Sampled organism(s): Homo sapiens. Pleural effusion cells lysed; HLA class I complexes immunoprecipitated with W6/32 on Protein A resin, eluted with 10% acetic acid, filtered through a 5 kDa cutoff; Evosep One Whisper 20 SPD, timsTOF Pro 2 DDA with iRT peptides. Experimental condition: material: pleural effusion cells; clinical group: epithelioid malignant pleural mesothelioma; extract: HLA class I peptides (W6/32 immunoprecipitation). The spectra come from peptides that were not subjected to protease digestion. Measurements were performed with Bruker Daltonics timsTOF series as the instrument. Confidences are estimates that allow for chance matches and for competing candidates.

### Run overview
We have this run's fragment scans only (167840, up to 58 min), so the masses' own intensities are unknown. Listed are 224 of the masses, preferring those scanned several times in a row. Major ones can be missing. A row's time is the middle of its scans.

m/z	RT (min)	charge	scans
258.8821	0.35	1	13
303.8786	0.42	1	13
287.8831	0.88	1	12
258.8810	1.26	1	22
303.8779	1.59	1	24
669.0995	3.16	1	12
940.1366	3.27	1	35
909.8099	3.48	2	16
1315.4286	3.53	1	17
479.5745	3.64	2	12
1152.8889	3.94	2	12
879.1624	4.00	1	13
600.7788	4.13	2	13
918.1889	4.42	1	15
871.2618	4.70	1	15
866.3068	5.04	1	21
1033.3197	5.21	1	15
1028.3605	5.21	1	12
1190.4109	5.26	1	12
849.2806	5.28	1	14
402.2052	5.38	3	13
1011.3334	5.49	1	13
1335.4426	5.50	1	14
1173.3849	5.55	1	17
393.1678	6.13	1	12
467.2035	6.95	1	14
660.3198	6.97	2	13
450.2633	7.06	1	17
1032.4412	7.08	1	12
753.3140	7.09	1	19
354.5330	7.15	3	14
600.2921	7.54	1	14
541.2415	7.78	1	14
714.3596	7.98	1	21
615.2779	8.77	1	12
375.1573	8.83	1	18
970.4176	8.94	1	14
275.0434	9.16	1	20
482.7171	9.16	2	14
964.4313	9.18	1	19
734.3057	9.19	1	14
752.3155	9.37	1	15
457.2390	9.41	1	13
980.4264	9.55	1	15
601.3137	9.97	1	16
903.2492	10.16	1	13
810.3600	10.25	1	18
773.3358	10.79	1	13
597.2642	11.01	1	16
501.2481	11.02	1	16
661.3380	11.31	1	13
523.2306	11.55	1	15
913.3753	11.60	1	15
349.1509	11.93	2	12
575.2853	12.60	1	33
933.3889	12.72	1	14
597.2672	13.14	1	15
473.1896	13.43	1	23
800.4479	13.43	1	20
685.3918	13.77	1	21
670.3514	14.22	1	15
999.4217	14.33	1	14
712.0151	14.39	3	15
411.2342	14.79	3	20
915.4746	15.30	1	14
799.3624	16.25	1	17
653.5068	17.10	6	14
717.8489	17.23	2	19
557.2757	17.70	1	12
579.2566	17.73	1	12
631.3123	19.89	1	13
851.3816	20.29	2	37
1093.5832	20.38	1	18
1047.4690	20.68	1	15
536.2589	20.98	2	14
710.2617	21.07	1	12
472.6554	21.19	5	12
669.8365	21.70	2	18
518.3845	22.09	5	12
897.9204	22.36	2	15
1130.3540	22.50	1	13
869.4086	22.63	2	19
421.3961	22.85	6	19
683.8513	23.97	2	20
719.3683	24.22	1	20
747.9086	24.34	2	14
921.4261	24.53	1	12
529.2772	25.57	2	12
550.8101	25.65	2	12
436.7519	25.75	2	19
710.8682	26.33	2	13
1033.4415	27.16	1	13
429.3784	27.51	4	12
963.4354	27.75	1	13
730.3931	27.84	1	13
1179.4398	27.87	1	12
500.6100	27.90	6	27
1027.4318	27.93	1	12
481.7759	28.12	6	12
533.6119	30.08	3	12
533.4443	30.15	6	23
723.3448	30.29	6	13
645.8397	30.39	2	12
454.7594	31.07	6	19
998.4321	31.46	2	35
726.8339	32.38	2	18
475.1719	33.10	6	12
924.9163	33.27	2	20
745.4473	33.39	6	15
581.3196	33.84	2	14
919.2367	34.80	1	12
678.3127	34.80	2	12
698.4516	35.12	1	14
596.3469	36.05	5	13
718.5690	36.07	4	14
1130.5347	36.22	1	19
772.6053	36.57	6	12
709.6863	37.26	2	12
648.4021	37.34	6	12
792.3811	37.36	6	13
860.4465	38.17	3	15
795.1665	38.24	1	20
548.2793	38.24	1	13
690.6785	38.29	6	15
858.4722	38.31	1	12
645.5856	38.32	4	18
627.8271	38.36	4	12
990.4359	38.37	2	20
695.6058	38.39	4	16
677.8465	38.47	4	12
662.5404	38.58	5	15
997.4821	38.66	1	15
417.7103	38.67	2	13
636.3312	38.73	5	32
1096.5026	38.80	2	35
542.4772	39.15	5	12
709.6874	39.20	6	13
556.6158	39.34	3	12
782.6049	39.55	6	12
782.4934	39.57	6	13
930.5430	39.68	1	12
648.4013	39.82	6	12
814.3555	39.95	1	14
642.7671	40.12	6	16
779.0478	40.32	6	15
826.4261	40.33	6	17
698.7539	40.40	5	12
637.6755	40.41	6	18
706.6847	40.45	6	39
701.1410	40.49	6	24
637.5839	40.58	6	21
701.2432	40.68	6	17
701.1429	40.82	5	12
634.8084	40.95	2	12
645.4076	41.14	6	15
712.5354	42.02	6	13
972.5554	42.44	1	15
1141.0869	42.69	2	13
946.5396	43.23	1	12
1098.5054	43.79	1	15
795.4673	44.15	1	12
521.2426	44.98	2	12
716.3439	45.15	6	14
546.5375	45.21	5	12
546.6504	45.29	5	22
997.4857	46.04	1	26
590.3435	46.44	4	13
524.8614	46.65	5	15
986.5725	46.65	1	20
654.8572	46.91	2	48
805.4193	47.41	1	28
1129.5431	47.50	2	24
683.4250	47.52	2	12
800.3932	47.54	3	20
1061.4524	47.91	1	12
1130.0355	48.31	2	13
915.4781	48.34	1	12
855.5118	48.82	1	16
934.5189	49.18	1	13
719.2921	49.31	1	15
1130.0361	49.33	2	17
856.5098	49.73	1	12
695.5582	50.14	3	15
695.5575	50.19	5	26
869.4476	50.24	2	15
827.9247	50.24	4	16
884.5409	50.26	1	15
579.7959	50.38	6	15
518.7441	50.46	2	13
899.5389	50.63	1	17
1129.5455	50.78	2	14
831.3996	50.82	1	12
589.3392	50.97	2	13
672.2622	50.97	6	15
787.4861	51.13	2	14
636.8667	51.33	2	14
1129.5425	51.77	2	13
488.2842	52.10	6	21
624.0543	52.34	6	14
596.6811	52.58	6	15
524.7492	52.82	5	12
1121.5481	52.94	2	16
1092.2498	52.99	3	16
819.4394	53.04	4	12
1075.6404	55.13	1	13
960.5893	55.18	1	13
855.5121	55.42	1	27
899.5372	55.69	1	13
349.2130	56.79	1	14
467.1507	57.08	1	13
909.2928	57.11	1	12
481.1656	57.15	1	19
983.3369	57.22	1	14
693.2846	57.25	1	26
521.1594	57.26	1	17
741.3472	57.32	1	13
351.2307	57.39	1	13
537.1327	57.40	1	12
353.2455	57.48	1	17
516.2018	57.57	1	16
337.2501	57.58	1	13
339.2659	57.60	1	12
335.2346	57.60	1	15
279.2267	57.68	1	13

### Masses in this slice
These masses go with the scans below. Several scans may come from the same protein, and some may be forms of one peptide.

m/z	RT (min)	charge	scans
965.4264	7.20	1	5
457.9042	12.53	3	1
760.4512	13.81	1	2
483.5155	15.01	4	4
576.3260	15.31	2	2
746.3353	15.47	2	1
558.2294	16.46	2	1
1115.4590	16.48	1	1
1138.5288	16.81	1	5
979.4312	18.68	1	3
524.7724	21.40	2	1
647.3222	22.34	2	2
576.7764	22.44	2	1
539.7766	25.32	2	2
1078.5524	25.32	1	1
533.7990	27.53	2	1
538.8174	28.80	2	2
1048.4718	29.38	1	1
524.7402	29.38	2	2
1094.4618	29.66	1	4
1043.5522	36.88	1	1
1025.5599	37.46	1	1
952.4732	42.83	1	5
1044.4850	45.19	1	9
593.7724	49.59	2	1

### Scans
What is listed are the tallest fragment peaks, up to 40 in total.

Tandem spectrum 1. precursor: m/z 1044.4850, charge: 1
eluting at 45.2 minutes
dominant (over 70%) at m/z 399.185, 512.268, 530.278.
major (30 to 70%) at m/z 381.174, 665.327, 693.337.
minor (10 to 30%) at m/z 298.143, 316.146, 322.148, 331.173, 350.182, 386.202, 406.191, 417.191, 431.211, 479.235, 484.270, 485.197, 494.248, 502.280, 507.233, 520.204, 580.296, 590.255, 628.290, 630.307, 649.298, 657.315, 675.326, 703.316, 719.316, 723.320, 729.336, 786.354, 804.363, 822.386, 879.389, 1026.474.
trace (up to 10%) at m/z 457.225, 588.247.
Annotated peaks: b3+ at 316.146, b4-H2O+ at 399.185, int(LYE) at 406.191, b4+ at 417.191, a5+ at 502.280, int(TLYE) at 507.233, b5-H2O+ at 512.268, b5+ at 530.278, y5+ at 628.290, b6-H2O+ at 675.326, b6+ at 693.337, y6+ at 729.336, b7-H2O+ at 804.363, b7+ at 822.386, b8+ at 879.389, prec-H2O+ at 1026.474
Rank 1: DVTTLYEGF
Confidence in the match: 99%

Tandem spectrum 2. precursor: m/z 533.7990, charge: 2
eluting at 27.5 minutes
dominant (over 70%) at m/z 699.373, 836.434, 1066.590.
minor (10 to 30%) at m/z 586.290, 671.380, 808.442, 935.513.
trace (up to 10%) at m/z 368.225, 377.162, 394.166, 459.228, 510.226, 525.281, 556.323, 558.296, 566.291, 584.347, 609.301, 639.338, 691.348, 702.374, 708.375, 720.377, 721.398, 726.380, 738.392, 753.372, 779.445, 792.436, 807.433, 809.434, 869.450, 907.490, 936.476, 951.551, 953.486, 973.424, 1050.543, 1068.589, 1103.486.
Annotated peaks: y3+ at 368.225, prec-NH3++ at 525.281, a5+ at 558.296, b5+ at 586.290, a6+ at 671.380, b6+ at 699.373, a7+ at 808.442, a7+ 13C at 809.434, b7+ at 836.434, b8+ at 935.513, y8+ at 951.551, prec+ at 1066.590
Rank 1: DRQSVLHVL
Confidence in the match: 99%

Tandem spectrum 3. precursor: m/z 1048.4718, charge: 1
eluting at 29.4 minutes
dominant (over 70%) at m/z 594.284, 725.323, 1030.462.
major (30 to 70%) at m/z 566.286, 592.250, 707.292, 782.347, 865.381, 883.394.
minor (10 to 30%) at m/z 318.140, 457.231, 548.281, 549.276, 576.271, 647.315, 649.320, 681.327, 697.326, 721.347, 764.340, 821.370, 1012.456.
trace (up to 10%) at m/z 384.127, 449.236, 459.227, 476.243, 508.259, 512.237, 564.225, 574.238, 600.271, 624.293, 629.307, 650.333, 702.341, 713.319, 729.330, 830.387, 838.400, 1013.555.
Annotated peaks: int(DHM) at 384.127, b4+ at 457.231, a5+ at 566.286, y5-H2O+ at 574.238, b5-H2O+ at 576.271, y5+ at 592.250, b5+ at 594.284, a6+ at 697.326, y6+ at 707.292, b6+ at 725.323, b7-H2O+ at 764.340, b7+ at 782.347, b8-H2O+ at 865.381, b8+ at 883.394, prec-H2O+ at 1030.462
Rank 1: EVLDHMGTF
Confidence in the match: 99%

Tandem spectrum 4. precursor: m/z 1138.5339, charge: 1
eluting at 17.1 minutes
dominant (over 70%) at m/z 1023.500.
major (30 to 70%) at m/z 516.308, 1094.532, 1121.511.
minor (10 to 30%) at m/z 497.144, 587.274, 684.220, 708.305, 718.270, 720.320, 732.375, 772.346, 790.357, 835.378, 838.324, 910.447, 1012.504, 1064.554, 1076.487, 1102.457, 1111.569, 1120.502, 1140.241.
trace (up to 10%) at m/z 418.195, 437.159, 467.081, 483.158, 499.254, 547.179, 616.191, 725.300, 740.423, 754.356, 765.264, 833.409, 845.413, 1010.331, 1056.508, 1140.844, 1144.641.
Annotated peaks: y4+ at 516.308, y6+ at 732.375, b8+ at 835.378, y9+ at 1023.500, prec-H2O+ at 1120.502, prec-NH3+ at 1121.511
Rank 1: DAYGSELVER
Confidence in the match: 90%

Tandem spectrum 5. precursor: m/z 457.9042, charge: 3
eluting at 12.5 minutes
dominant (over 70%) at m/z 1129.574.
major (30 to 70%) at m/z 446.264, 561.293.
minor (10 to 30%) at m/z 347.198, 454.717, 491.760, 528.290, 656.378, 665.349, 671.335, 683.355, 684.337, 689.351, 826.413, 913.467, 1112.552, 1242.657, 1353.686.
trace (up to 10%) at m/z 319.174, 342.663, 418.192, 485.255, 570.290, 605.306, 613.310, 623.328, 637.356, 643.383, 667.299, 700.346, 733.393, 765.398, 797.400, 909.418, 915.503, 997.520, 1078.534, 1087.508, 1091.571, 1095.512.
Annotated peaks: y3+ at 347.198, y4+ at 446.264, b7-H2O++ at 454.717, y8++ at 491.760, b4-H2O+ at 528.290, y5+ at 561.293, b5-H2O+ at 665.349, y6-H2O+ at 671.335, b5+ at 683.355, y6+ at 689.351, y7+ at 826.413, b7-NH3+ at 909.418, b9-H2O+ at 1078.534, y9-NH3+ at 1112.552, y9+ at 1129.574, y10+ at 1242.657
Rank 1: ELFRHQDVATR
Confidence in the match: 99%

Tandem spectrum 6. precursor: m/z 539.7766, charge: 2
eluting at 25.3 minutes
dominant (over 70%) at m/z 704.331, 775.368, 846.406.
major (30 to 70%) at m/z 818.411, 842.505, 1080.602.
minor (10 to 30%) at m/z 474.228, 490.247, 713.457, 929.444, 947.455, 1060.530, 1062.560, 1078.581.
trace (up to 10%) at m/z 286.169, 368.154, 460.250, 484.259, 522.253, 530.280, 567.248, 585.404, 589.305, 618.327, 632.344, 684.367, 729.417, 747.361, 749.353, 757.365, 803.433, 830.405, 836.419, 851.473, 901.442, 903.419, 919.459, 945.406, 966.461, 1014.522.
Annotated peaks: y3-H2O+ at 286.169, b9++ at 474.228, b5+ at 589.305, b6+ at 704.331, b7-H2O+ at 757.365, b7+ at 775.368, a8+ at 818.411, b8+ at 846.406, a9+ at 919.459, b9-H2O+ at 929.444, b9+ at 947.455
Rank 1: FRADVDAATL
Confidence in the match: 95%

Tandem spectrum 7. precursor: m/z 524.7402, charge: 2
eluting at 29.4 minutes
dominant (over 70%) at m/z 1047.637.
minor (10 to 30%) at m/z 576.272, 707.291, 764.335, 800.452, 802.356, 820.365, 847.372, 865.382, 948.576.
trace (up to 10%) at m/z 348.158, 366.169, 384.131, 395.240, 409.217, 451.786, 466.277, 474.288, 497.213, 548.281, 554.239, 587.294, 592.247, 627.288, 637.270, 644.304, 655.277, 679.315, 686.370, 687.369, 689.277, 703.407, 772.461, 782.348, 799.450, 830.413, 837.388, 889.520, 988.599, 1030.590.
Same neutral mass as scan 3, at another charge and at about the same time. Recurring here: scan 3's b7+, y5+ and y6+.
Annotated peaks: int(DHM) at 384.131, int(LDHM) at 497.213, b5-H2O+ at 576.272, y5+ at 592.247, y6-H2O+ at 689.277, y6+ at 707.291, b7-H2O+ at 764.335, b7+ at 782.348, y7-H2O+ at 802.356, y7+ at 820.365, b8-H2O+ at 865.382
Rank 1: EVLDHMGTF
Confidence in the match: 99%

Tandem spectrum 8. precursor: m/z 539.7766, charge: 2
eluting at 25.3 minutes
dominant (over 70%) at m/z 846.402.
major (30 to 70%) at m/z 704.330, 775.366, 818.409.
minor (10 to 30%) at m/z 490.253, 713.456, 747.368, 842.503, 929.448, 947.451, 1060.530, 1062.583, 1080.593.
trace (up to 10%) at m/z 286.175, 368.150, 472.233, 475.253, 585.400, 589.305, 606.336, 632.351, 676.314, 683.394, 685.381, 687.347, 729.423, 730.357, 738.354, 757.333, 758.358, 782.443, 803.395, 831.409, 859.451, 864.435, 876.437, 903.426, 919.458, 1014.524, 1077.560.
The same precursor as scan 6 and at about the same time. Recurring here: that scan's b5+, b6+, b7+, b8+ and b9+.
Annotated peaks: y3-H2O+ at 286.175, b5+ at 589.305, b6+ at 704.330, a7+ at 747.368, b7+ at 775.366, a8+ at 818.409, b8+ at 846.402, a9+ at 919.458, b9-H2O+ at 929.448, b9+ at 947.451
Rank 1: FRADVDAATL
Confidence in the match: 95%

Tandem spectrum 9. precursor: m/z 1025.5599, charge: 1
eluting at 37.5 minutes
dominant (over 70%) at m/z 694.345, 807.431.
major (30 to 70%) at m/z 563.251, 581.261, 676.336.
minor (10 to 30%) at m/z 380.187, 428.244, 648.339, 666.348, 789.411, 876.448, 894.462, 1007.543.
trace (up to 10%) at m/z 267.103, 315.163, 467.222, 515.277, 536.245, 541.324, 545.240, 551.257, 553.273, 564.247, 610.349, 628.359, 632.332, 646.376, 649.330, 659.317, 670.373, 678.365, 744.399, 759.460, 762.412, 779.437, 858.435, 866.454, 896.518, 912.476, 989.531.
Annotated peaks: b2+ at 267.103, int(ISN) at 315.163, b3+ at 380.187, int(ISNI) at 428.244, b4+ at 467.222, y5-H2O+ at 541.324, a5+ at 553.273, b5-H2O+ at 563.251, b5-NH3+ at 564.247, b5+ at 581.261, y6-H2O+ at 628.359, y6+ at 646.376, a6+ at 666.348, b6-H2O+ at 676.336, b6+ at 694.345, y7+ at 759.460, a7+ at 779.437, b7-H2O+ at 789.411, b7+ at 807.431, b8-H2O+ at 876.448, b8+ at 894.462, y8+ at 896.518, prec-H2O+ at 1007.543
Rank 1: EHISNIISL
Confidence in the match: 99%

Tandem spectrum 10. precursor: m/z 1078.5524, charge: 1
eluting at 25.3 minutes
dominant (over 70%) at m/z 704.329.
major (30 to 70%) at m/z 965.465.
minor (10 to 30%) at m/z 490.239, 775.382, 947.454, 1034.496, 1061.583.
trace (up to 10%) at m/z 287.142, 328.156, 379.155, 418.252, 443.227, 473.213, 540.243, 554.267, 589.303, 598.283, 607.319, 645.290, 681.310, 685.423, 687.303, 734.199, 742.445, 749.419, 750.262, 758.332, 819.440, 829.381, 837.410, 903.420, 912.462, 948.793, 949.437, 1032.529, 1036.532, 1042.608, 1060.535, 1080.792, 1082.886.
The same neutral mass as scan 6, in a different charge state and at about the same time. Recurring here: that scan's b5+, b6+, b7+ and b9+.
Annotated peaks: b4+ at 490.239, b5+ at 589.303, b6-NH3+ at 687.303, b6+ at 704.329, b7-NH3+ at 758.332, b7+ at 775.382, b8-NH3+ at 829.381, b9+ at 947.454, prec-H2O+ at 1060.535
Rank 1: FRADVDAATL
Confidence in the match: 85%
Not ruled out: FRDAVDAATL, 10%
The order of two neighbouring residues is in doubt.

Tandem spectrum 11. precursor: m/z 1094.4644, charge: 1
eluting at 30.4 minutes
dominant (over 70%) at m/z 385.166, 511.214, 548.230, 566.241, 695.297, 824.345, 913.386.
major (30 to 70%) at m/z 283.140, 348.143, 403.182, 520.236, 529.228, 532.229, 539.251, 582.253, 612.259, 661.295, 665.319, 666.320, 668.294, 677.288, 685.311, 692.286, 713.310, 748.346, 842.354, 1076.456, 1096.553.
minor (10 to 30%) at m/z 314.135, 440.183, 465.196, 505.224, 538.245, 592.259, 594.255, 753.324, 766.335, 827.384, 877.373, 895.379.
Annotated peaks: b4-H2O+ at 385.166, b4+ at 403.182, int(YFE) at 440.183, y4-H2O+ at 511.214, y4+ at 529.228, a5+ at 538.245, b5-H2O+ at 548.230, b5+ at 566.241, a6+ at 685.311, y5+ at 692.286, b6-H2O+ at 695.297, b6+ at 713.310, b7-H2O+ at 824.345, b7+ at 842.354, b8-H2O+ at 895.379, b8+ at 913.386, prec-H2O+ at 1076.456
Rank 1: ETTAYFEAY
Confidence in the match: 99%

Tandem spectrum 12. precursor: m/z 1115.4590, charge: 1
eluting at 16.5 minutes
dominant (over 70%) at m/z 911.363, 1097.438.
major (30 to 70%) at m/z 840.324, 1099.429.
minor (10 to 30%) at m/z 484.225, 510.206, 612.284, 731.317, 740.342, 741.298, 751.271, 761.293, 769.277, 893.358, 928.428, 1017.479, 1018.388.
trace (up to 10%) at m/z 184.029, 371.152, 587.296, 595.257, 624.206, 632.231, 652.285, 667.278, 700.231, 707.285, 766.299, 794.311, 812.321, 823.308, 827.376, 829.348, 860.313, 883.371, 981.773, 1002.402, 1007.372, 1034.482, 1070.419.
Annotated peaks: y4+ at 484.225, y5-NH3+ at 595.257, y5+ at 612.284, b6+ at 632.231, y7+ at 740.342, a7+ at 741.298, b7-H2O+ at 751.271, b7+ at 769.277, a8+ at 812.321, b8-NH3+ at 823.308, b8+ at 840.324, a9+ at 883.371, b9-H2O+ at 893.358, b9+ at 911.363, prec-H2O+ at 1097.438
Rank 1: EMDGAQHAAW
Confidence in the match: 99%

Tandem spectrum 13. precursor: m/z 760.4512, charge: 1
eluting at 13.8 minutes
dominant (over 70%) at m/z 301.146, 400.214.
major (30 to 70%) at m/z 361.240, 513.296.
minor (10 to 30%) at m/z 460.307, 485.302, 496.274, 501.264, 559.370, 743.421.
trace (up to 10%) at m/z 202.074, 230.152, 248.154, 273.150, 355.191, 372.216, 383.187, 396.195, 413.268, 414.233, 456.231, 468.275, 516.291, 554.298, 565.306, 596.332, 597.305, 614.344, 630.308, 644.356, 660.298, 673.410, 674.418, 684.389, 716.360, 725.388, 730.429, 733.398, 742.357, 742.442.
Annotated peaks: y2+ at 248.154, a3+ at 273.150, b3+ at 301.146, y3+ at 361.240, a4+ at 372.216, b4-NH3+ at 383.187, b4+ at 400.214, y4+ at 460.307, a5+ at 485.302, b5-NH3+ at 496.274, b5+ at 513.296, y5+ at 559.370, y6+ at 673.410, prec-H2O+ at 742.442, prec-NH3+ at 743.421
Rank 1: SNVVLKT
Confidence in the match: 50%
Not ruled out: SNVVITK, 40%
The evidence is split between these peptides.

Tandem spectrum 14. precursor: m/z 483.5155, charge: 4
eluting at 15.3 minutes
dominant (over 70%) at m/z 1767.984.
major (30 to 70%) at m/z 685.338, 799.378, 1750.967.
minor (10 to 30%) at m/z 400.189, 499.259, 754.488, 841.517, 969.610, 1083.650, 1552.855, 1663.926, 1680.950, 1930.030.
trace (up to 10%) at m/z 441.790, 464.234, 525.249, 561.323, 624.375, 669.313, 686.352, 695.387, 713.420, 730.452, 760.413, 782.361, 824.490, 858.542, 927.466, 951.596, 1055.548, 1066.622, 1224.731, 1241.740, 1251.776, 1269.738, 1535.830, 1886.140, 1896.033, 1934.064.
Annotated peaks: none made
Rank 1: no reliable match

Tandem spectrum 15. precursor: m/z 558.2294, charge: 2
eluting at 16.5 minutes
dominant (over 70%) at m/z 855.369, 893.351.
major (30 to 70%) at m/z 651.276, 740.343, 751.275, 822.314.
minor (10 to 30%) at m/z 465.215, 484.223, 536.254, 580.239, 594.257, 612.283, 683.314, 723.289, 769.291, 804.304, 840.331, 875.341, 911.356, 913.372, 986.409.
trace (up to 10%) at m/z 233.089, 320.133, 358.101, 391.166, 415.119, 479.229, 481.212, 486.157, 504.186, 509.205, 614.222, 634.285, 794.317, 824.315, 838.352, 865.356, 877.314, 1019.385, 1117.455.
Same neutral mass as scan 12, in a different charge state and at about the same time. The peaks in common include that scan's b7+, b8+, b9+, y4+, y5+ and y7+.
Annotated peaks: a2+ at 233.089, b3-H2O+ at 358.101, b4-H2O+ at 415.119, y4+ at 484.223, b5-H2O+ at 486.157, b5+ at 504.186, y5+ at 612.283, b6-H2O+ at 614.222, y6+ at 683.314, y7+ at 740.343, b7-H2O+ at 751.275, b7+ at 769.291, b8-H2O+ at 822.314, y8-NH3+ at 838.352, b8+ at 840.331, y8+ at 855.369, b9-H2O+ at 893.351, b9+ at 911.356, y9+ at 986.409
Rank 1: EMDGAQHAAW
Confidence in the match: 99%

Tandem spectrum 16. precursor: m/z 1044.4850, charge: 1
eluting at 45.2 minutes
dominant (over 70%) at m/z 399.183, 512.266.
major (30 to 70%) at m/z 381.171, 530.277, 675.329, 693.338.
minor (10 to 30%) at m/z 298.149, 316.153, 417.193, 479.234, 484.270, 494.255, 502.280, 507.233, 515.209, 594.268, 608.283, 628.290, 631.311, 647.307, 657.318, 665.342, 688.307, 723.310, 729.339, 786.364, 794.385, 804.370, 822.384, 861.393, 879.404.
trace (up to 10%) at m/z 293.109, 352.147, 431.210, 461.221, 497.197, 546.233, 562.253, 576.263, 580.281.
The same precursor as scan 1 and at about the same time. Recurring here: that scan's b4+, b5+, b6+, b7+, b8+, y5+ and y6+.
Annotated peaks: int(YE) at 293.109, y3+ at 352.147, b4-H2O+ at 399.183, b4+ at 417.193, y4-H2O+ at 497.197, a5+ at 502.280, int(TLYE) at 507.233, b5-H2O+ at 512.266, y4+ at 515.209, b5+ at 530.277, y5+ at 628.290, a6+ at 665.342, b6-H2O+ at 675.329, b6+ at 693.338, y6+ at 729.339, a7+ at 794.385, b7-H2O+ at 804.370, b7+ at 822.384, b8-H2O+ at 861.393, b8+ at 879.404
Rank 1: DVTTLYEGF
Confidence in the match: 99%

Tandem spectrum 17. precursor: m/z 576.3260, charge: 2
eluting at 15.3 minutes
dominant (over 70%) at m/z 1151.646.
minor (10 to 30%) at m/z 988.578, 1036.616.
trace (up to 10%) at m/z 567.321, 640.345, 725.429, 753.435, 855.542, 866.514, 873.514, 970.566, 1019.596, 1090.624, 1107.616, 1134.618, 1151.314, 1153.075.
Annotated peaks: prec-H2O++ at 567.321, b5-NH3+ at 640.345, b6-NH3+ at 753.435, b7-NH3+ at 866.514, b8+ at 970.566, y8-NH3+ at 1019.596, y8+ at 1036.616, prec+ at 1151.646
Rank 1: DTRRKILSY
Confidence in the match: 90%

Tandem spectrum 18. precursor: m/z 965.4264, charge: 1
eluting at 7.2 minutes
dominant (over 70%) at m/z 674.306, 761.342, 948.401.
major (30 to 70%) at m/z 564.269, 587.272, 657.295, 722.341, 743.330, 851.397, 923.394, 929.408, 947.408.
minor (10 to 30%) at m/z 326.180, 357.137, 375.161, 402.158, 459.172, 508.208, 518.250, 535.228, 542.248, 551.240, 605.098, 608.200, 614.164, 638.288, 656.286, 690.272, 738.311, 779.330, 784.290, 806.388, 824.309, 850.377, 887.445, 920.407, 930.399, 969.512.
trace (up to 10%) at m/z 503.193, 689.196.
Annotated peaks: b4+ at 402.158, b5+ at 459.172, y5+ at 564.269, b6+ at 587.272, b7-H2O+ at 656.286, b7-NH3+ at 657.295, b7+ at 674.306, y7+ at 722.341, b8-H2O+ at 743.330, b8+ at 761.342, y8+ at 851.397, prec-H2O+ at 947.408, prec-NH3+ at 948.401
Rank 1: NEGTGKSSW
Confidence in the match: 99%

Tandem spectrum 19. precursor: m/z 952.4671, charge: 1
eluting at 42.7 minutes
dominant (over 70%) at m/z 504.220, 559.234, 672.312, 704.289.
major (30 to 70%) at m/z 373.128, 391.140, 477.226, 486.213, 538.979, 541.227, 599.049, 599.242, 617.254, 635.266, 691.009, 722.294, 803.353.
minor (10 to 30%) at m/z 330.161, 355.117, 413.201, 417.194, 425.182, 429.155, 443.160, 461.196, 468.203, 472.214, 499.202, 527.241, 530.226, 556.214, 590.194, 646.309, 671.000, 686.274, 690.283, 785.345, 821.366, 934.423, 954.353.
Annotated peaks: int(SEI) at 330.161, b4-H2O+ at 373.128, b4+ at 391.140, int(SSEI) at 417.194, int(SEIM) at 461.196, b5-H2O+ at 486.213, b5+ at 504.220, b6-H2O+ at 617.254, b6+ at 635.266, b7-H2O+ at 704.289, b7+ at 722.294, b8-H2O+ at 803.353, b8+ at 821.366, prec-H2O+ at 934.423
Rank 1: SSSEIMSVL
Confidence in the match: 80%
Not ruled out: LSESSMSVL, 5%
The evidence is split between these peptides.

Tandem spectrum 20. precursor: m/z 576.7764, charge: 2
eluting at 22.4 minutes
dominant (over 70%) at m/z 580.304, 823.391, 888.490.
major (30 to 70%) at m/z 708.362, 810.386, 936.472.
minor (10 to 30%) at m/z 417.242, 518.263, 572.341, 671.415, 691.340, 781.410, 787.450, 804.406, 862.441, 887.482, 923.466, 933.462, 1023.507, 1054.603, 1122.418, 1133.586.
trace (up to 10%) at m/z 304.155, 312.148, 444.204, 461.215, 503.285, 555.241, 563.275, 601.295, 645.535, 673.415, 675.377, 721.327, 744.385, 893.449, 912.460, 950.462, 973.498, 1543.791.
Annotated peaks: y3+ at 417.242, int(SIDQ) at 444.204, b5-H2O+ at 555.241, y4-NH3+ at 563.275, y4+ at 580.304, y5-NH3+ at 691.340, y5+ at 708.362, y6+ at 823.391, y7+ at 936.472, y8+ at 1023.507
Rank 1: ESIDQYIER
Confidence in the match: 99%

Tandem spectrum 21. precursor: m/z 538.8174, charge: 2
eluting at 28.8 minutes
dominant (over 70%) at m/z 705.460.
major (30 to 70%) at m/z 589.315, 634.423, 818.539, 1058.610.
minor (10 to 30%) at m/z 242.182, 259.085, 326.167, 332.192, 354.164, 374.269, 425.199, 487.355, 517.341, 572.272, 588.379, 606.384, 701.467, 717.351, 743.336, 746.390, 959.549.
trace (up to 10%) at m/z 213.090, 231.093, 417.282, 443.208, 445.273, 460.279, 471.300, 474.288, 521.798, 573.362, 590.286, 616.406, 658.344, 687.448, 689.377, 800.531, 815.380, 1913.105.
Annotated peaks: a2+ at 231.093, int(LK) at 242.182, b2+ at 259.085, int(IAF) at 332.192, b3-H2O+ at 354.164, y3+ at 374.269, b4-H2O+ at 425.199, b4+ at 443.208, int(IAFL) at 445.273, int(AFLK) at 460.279, y8++ at 474.288, y4+ at 487.355, int(FLKK) at 517.341, b5-H2O+ at 572.272, b5+ at 590.286, y5+ at 634.423, y6+ at 705.460, y7+ at 818.539, b8+ at 959.549
Rank 1: EEIAFLKKV
Confidence in the match: 99%

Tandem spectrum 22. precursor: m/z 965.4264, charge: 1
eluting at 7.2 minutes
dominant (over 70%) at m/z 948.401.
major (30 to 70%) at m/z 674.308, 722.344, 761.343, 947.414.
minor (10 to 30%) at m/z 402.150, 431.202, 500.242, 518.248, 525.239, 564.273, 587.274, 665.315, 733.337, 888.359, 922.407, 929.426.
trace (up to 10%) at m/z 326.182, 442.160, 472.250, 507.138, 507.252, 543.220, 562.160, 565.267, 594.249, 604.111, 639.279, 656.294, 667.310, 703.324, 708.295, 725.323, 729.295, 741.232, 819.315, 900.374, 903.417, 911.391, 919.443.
Same precursor as scan 18 and at about the same time. Shared peaks include scan 18's b4+, b6+, b7+, b8+, y5+ and y7+.
Annotated peaks: b4+ at 402.150, b5-NH3+ at 442.160, y4+ at 507.252, y5+ at 564.273, y5+ 13C at 565.267, b6+ at 587.274, b7-H2O+ at 656.294, y6+ at 665.315, b7+ at 674.308, y7+ at 722.344, a8+ at 733.337, b8+ at 761.343, prec-H2O+ at 947.414, prec-NH3+ at 948.401
Rank 1: NEGTGKSSW
Confidence in the match: 99%

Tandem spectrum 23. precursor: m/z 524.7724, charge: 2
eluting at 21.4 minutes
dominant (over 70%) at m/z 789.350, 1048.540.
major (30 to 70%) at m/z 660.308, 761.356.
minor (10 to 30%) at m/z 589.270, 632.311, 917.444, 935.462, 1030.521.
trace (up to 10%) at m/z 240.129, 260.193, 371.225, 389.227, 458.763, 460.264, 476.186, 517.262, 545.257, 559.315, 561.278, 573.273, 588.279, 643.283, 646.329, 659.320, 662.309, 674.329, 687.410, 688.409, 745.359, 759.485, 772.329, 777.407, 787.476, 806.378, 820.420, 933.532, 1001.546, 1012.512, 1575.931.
Annotated peaks: y2+ at 260.193, y3-H2O+ at 371.225, y3+ at 389.227, y4+ at 460.264, b4+ at 476.186, a5+ at 561.278, b5+ at 589.270, a6+ at 632.311, b6-NH3+ at 643.283, b6+ at 660.308, a7+ at 761.356, b7-NH3+ at 772.329, y7+ at 777.407, b7+ at 789.350, b8+ at 917.444, prec+ at 1048.540
Rank 1: DRCTLAEKL
Confidence in the match: 99%

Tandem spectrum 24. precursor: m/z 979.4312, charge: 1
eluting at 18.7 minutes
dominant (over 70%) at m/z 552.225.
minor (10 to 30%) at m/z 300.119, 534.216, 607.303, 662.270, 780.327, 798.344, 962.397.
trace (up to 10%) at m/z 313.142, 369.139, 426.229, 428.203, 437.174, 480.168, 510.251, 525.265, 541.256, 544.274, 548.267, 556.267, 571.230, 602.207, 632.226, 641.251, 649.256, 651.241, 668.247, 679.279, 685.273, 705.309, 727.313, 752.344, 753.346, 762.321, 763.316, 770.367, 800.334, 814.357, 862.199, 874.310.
Annotated peaks: int(PSD) at 300.119, b4+ at 428.203, y4-H2O+ at 437.174, b5+ at 525.265, y5-H2O+ at 534.216, y5+ at 552.225, y6-H2O+ at 662.270, b7+ at 727.313, y7-NH3+ at 762.321, b8+ at 814.357, prec-NH3+ at 962.397
Rank 1: AEVQPSDSF
Confidence in the match: 99%

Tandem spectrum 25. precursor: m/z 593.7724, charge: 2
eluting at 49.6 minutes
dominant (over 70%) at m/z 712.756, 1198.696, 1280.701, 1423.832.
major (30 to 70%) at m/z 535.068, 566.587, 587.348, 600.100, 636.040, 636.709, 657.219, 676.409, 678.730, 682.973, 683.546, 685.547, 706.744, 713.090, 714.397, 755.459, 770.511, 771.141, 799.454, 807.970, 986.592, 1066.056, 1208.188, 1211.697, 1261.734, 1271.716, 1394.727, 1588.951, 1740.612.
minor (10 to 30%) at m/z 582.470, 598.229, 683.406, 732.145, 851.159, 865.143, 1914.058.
Annotated peaks: none made
Rank 1: unidentified

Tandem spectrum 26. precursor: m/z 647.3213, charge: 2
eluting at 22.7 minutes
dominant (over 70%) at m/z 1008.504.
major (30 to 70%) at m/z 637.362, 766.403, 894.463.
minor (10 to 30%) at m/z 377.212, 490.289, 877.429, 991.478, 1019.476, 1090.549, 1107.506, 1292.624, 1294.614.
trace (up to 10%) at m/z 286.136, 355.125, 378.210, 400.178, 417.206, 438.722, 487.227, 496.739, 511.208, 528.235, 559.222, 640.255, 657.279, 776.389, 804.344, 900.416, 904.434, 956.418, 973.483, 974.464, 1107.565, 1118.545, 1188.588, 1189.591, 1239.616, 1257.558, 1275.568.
Annotated peaks: b3+ at 286.136, y3+ at 377.212, y3+ 13C at 378.210, b4+ at 400.178, y7-H2O++ at 438.722, y4+ at 490.289, b5-NH3+ at 511.208, b5+ at 528.235, y5+ at 637.362, b6-NH3+ at 640.255, b6+ at 657.279, y6+ at 766.403, b7+ at 804.344, y7-NH3+ at 877.429, y7+ at 894.463, b8-NH3+ at 900.416, y8-NH3+ at 991.478, y8+ at 1008.504, y9-NH3+ at 1090.549, y9+ at 1107.565
Rank 1: DAVNQEFLTTR
Confidence in the match: 99%

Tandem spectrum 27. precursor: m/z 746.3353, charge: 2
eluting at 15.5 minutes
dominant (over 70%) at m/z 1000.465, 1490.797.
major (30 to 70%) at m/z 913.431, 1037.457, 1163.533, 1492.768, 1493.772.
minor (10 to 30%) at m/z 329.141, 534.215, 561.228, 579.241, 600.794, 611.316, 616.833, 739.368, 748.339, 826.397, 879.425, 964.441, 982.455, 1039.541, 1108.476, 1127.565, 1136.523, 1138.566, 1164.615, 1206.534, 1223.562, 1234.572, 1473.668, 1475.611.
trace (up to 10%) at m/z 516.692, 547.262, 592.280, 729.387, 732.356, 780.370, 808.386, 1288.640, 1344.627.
Annotated peaks: b3+ at 329.141, b5-H2O+ at 561.228, b5+ at 579.241, y5+ at 611.316, y6+ at 739.368, y7-H2O+ at 808.386, y7+ at 826.397, y8+ at 913.431, y9-H2O+ at 982.455, y9+ at 1000.465, b9+ at 1037.457, b10+ at 1136.523, y10+ at 1163.533, b11-NH3+ at 1206.534, b11+ at 1223.562, y11+ at 1234.572, y12-H2O+ at 1344.627
Rank 1: (+42.01)-SQAYSSSQRVSSY
Confidence in the match: 99%

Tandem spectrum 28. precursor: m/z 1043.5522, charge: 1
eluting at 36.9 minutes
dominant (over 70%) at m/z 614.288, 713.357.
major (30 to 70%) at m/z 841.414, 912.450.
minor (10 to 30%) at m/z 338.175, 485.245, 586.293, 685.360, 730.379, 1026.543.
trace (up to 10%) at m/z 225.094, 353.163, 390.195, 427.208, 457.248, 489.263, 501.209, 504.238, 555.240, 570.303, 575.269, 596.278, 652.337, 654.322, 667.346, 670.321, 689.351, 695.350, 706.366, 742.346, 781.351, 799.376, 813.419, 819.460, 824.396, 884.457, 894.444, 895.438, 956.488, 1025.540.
Annotated peaks: b2+ at 225.094, b3+ at 338.175, int(IFE) at 390.195, a4+ at 457.248, b4+ at 485.245, int(IFEV) at 489.263, int(FEVQ) at 504.238, a5+ at 586.293, b5-H2O+ at 596.278, b5+ at 614.288, a6+ at 685.360, y6-NH3+ at 689.351, b6-H2O+ at 695.350, y6+ at 706.366, b6+ at 713.357, a7+ at 813.419, y7+ at 819.460, b7-NH3+ at 824.396, b7+ at 841.414, a8+ at 884.457, b8-H2O+ at 894.444, b8-NH3+ at 895.438, b8+ at 912.450, y8+ at 956.488, prec-H2O+ at 1025.540, prec-NH3+ at 1026.543
Rank 1: SHIFEVQAL
Confidence in the match: 99%

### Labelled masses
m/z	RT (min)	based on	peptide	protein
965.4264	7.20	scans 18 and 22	NEGTGKSSW	FOXO1 (or a close relative)
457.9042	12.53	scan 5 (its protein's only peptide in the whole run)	ELFRHQDVATR	PELO (rests on one peptide)
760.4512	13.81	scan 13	SNVVLKT (only a guess)	-
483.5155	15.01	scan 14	unlabelled	-
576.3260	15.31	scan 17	DTRRKILSY	ZNFX1
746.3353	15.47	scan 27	(+42.01)-SQAYSSSQRVSSY	DES
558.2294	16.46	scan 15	EMDGAQHAAW	ZNFX1
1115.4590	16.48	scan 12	EMDGAQHAAW	ZNFX1
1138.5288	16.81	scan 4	DAYGSELVER	ACSL1
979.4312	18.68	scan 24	AEVQPSDSF	ZNFX1
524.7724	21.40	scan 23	DRCTLAEKL	CFL1
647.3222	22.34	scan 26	DAVNQEFLTTR	DES
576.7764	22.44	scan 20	ESIDQYIER	NUSAP1
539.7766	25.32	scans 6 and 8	FRADVDAATL	DES
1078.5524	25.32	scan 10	FRADVDAATL	DES
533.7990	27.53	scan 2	DRQSVLHVL	ZNFX1
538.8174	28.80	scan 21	EEIAFLKKV	DES
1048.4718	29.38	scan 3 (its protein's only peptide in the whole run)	EVLDHMGTF	ORC2 (rests on one peptide)
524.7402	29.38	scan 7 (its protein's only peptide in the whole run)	EVLDHMGTF	ORC2 (rests on one peptide)
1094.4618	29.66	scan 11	ETTAYFEAY	ZNFX1
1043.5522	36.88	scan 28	SHIFEVQAL	ZNFX1
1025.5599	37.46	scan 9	EHISNIISL	ZNFX1
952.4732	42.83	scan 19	SSSEIMSVL (uncertain)	-
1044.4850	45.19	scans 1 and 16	DVTTLYEGF	ACSL1
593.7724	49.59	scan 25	unlabelled	-

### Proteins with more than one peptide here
- Scans 1, 4 and 16: 2 peptides of Long-chain-fatty-acid--CoA ligase 1 (ACSL1, P33121). These scans cover residues 88-96 and 228-237 of its 698 residues.
- Scans 2, 9, 11, 12, 15, 17, 24 and 28: 7 peptides of NFX1-type zinc finger-containing protein 1 (ZNFX1, Q9P2E3). These scans cover residues 200-208, 242-250, 495-503, 507-515, 944-952, 1592-1600 and 1892-1901 of its 1918 residues.
- Scans 6, 8, 10, 21, 26 and 27: 4 peptides of Desmin (DES, P17661). These scans cover residues 2-14, 95-105, 211-220 and 234-242 of its 470 residues.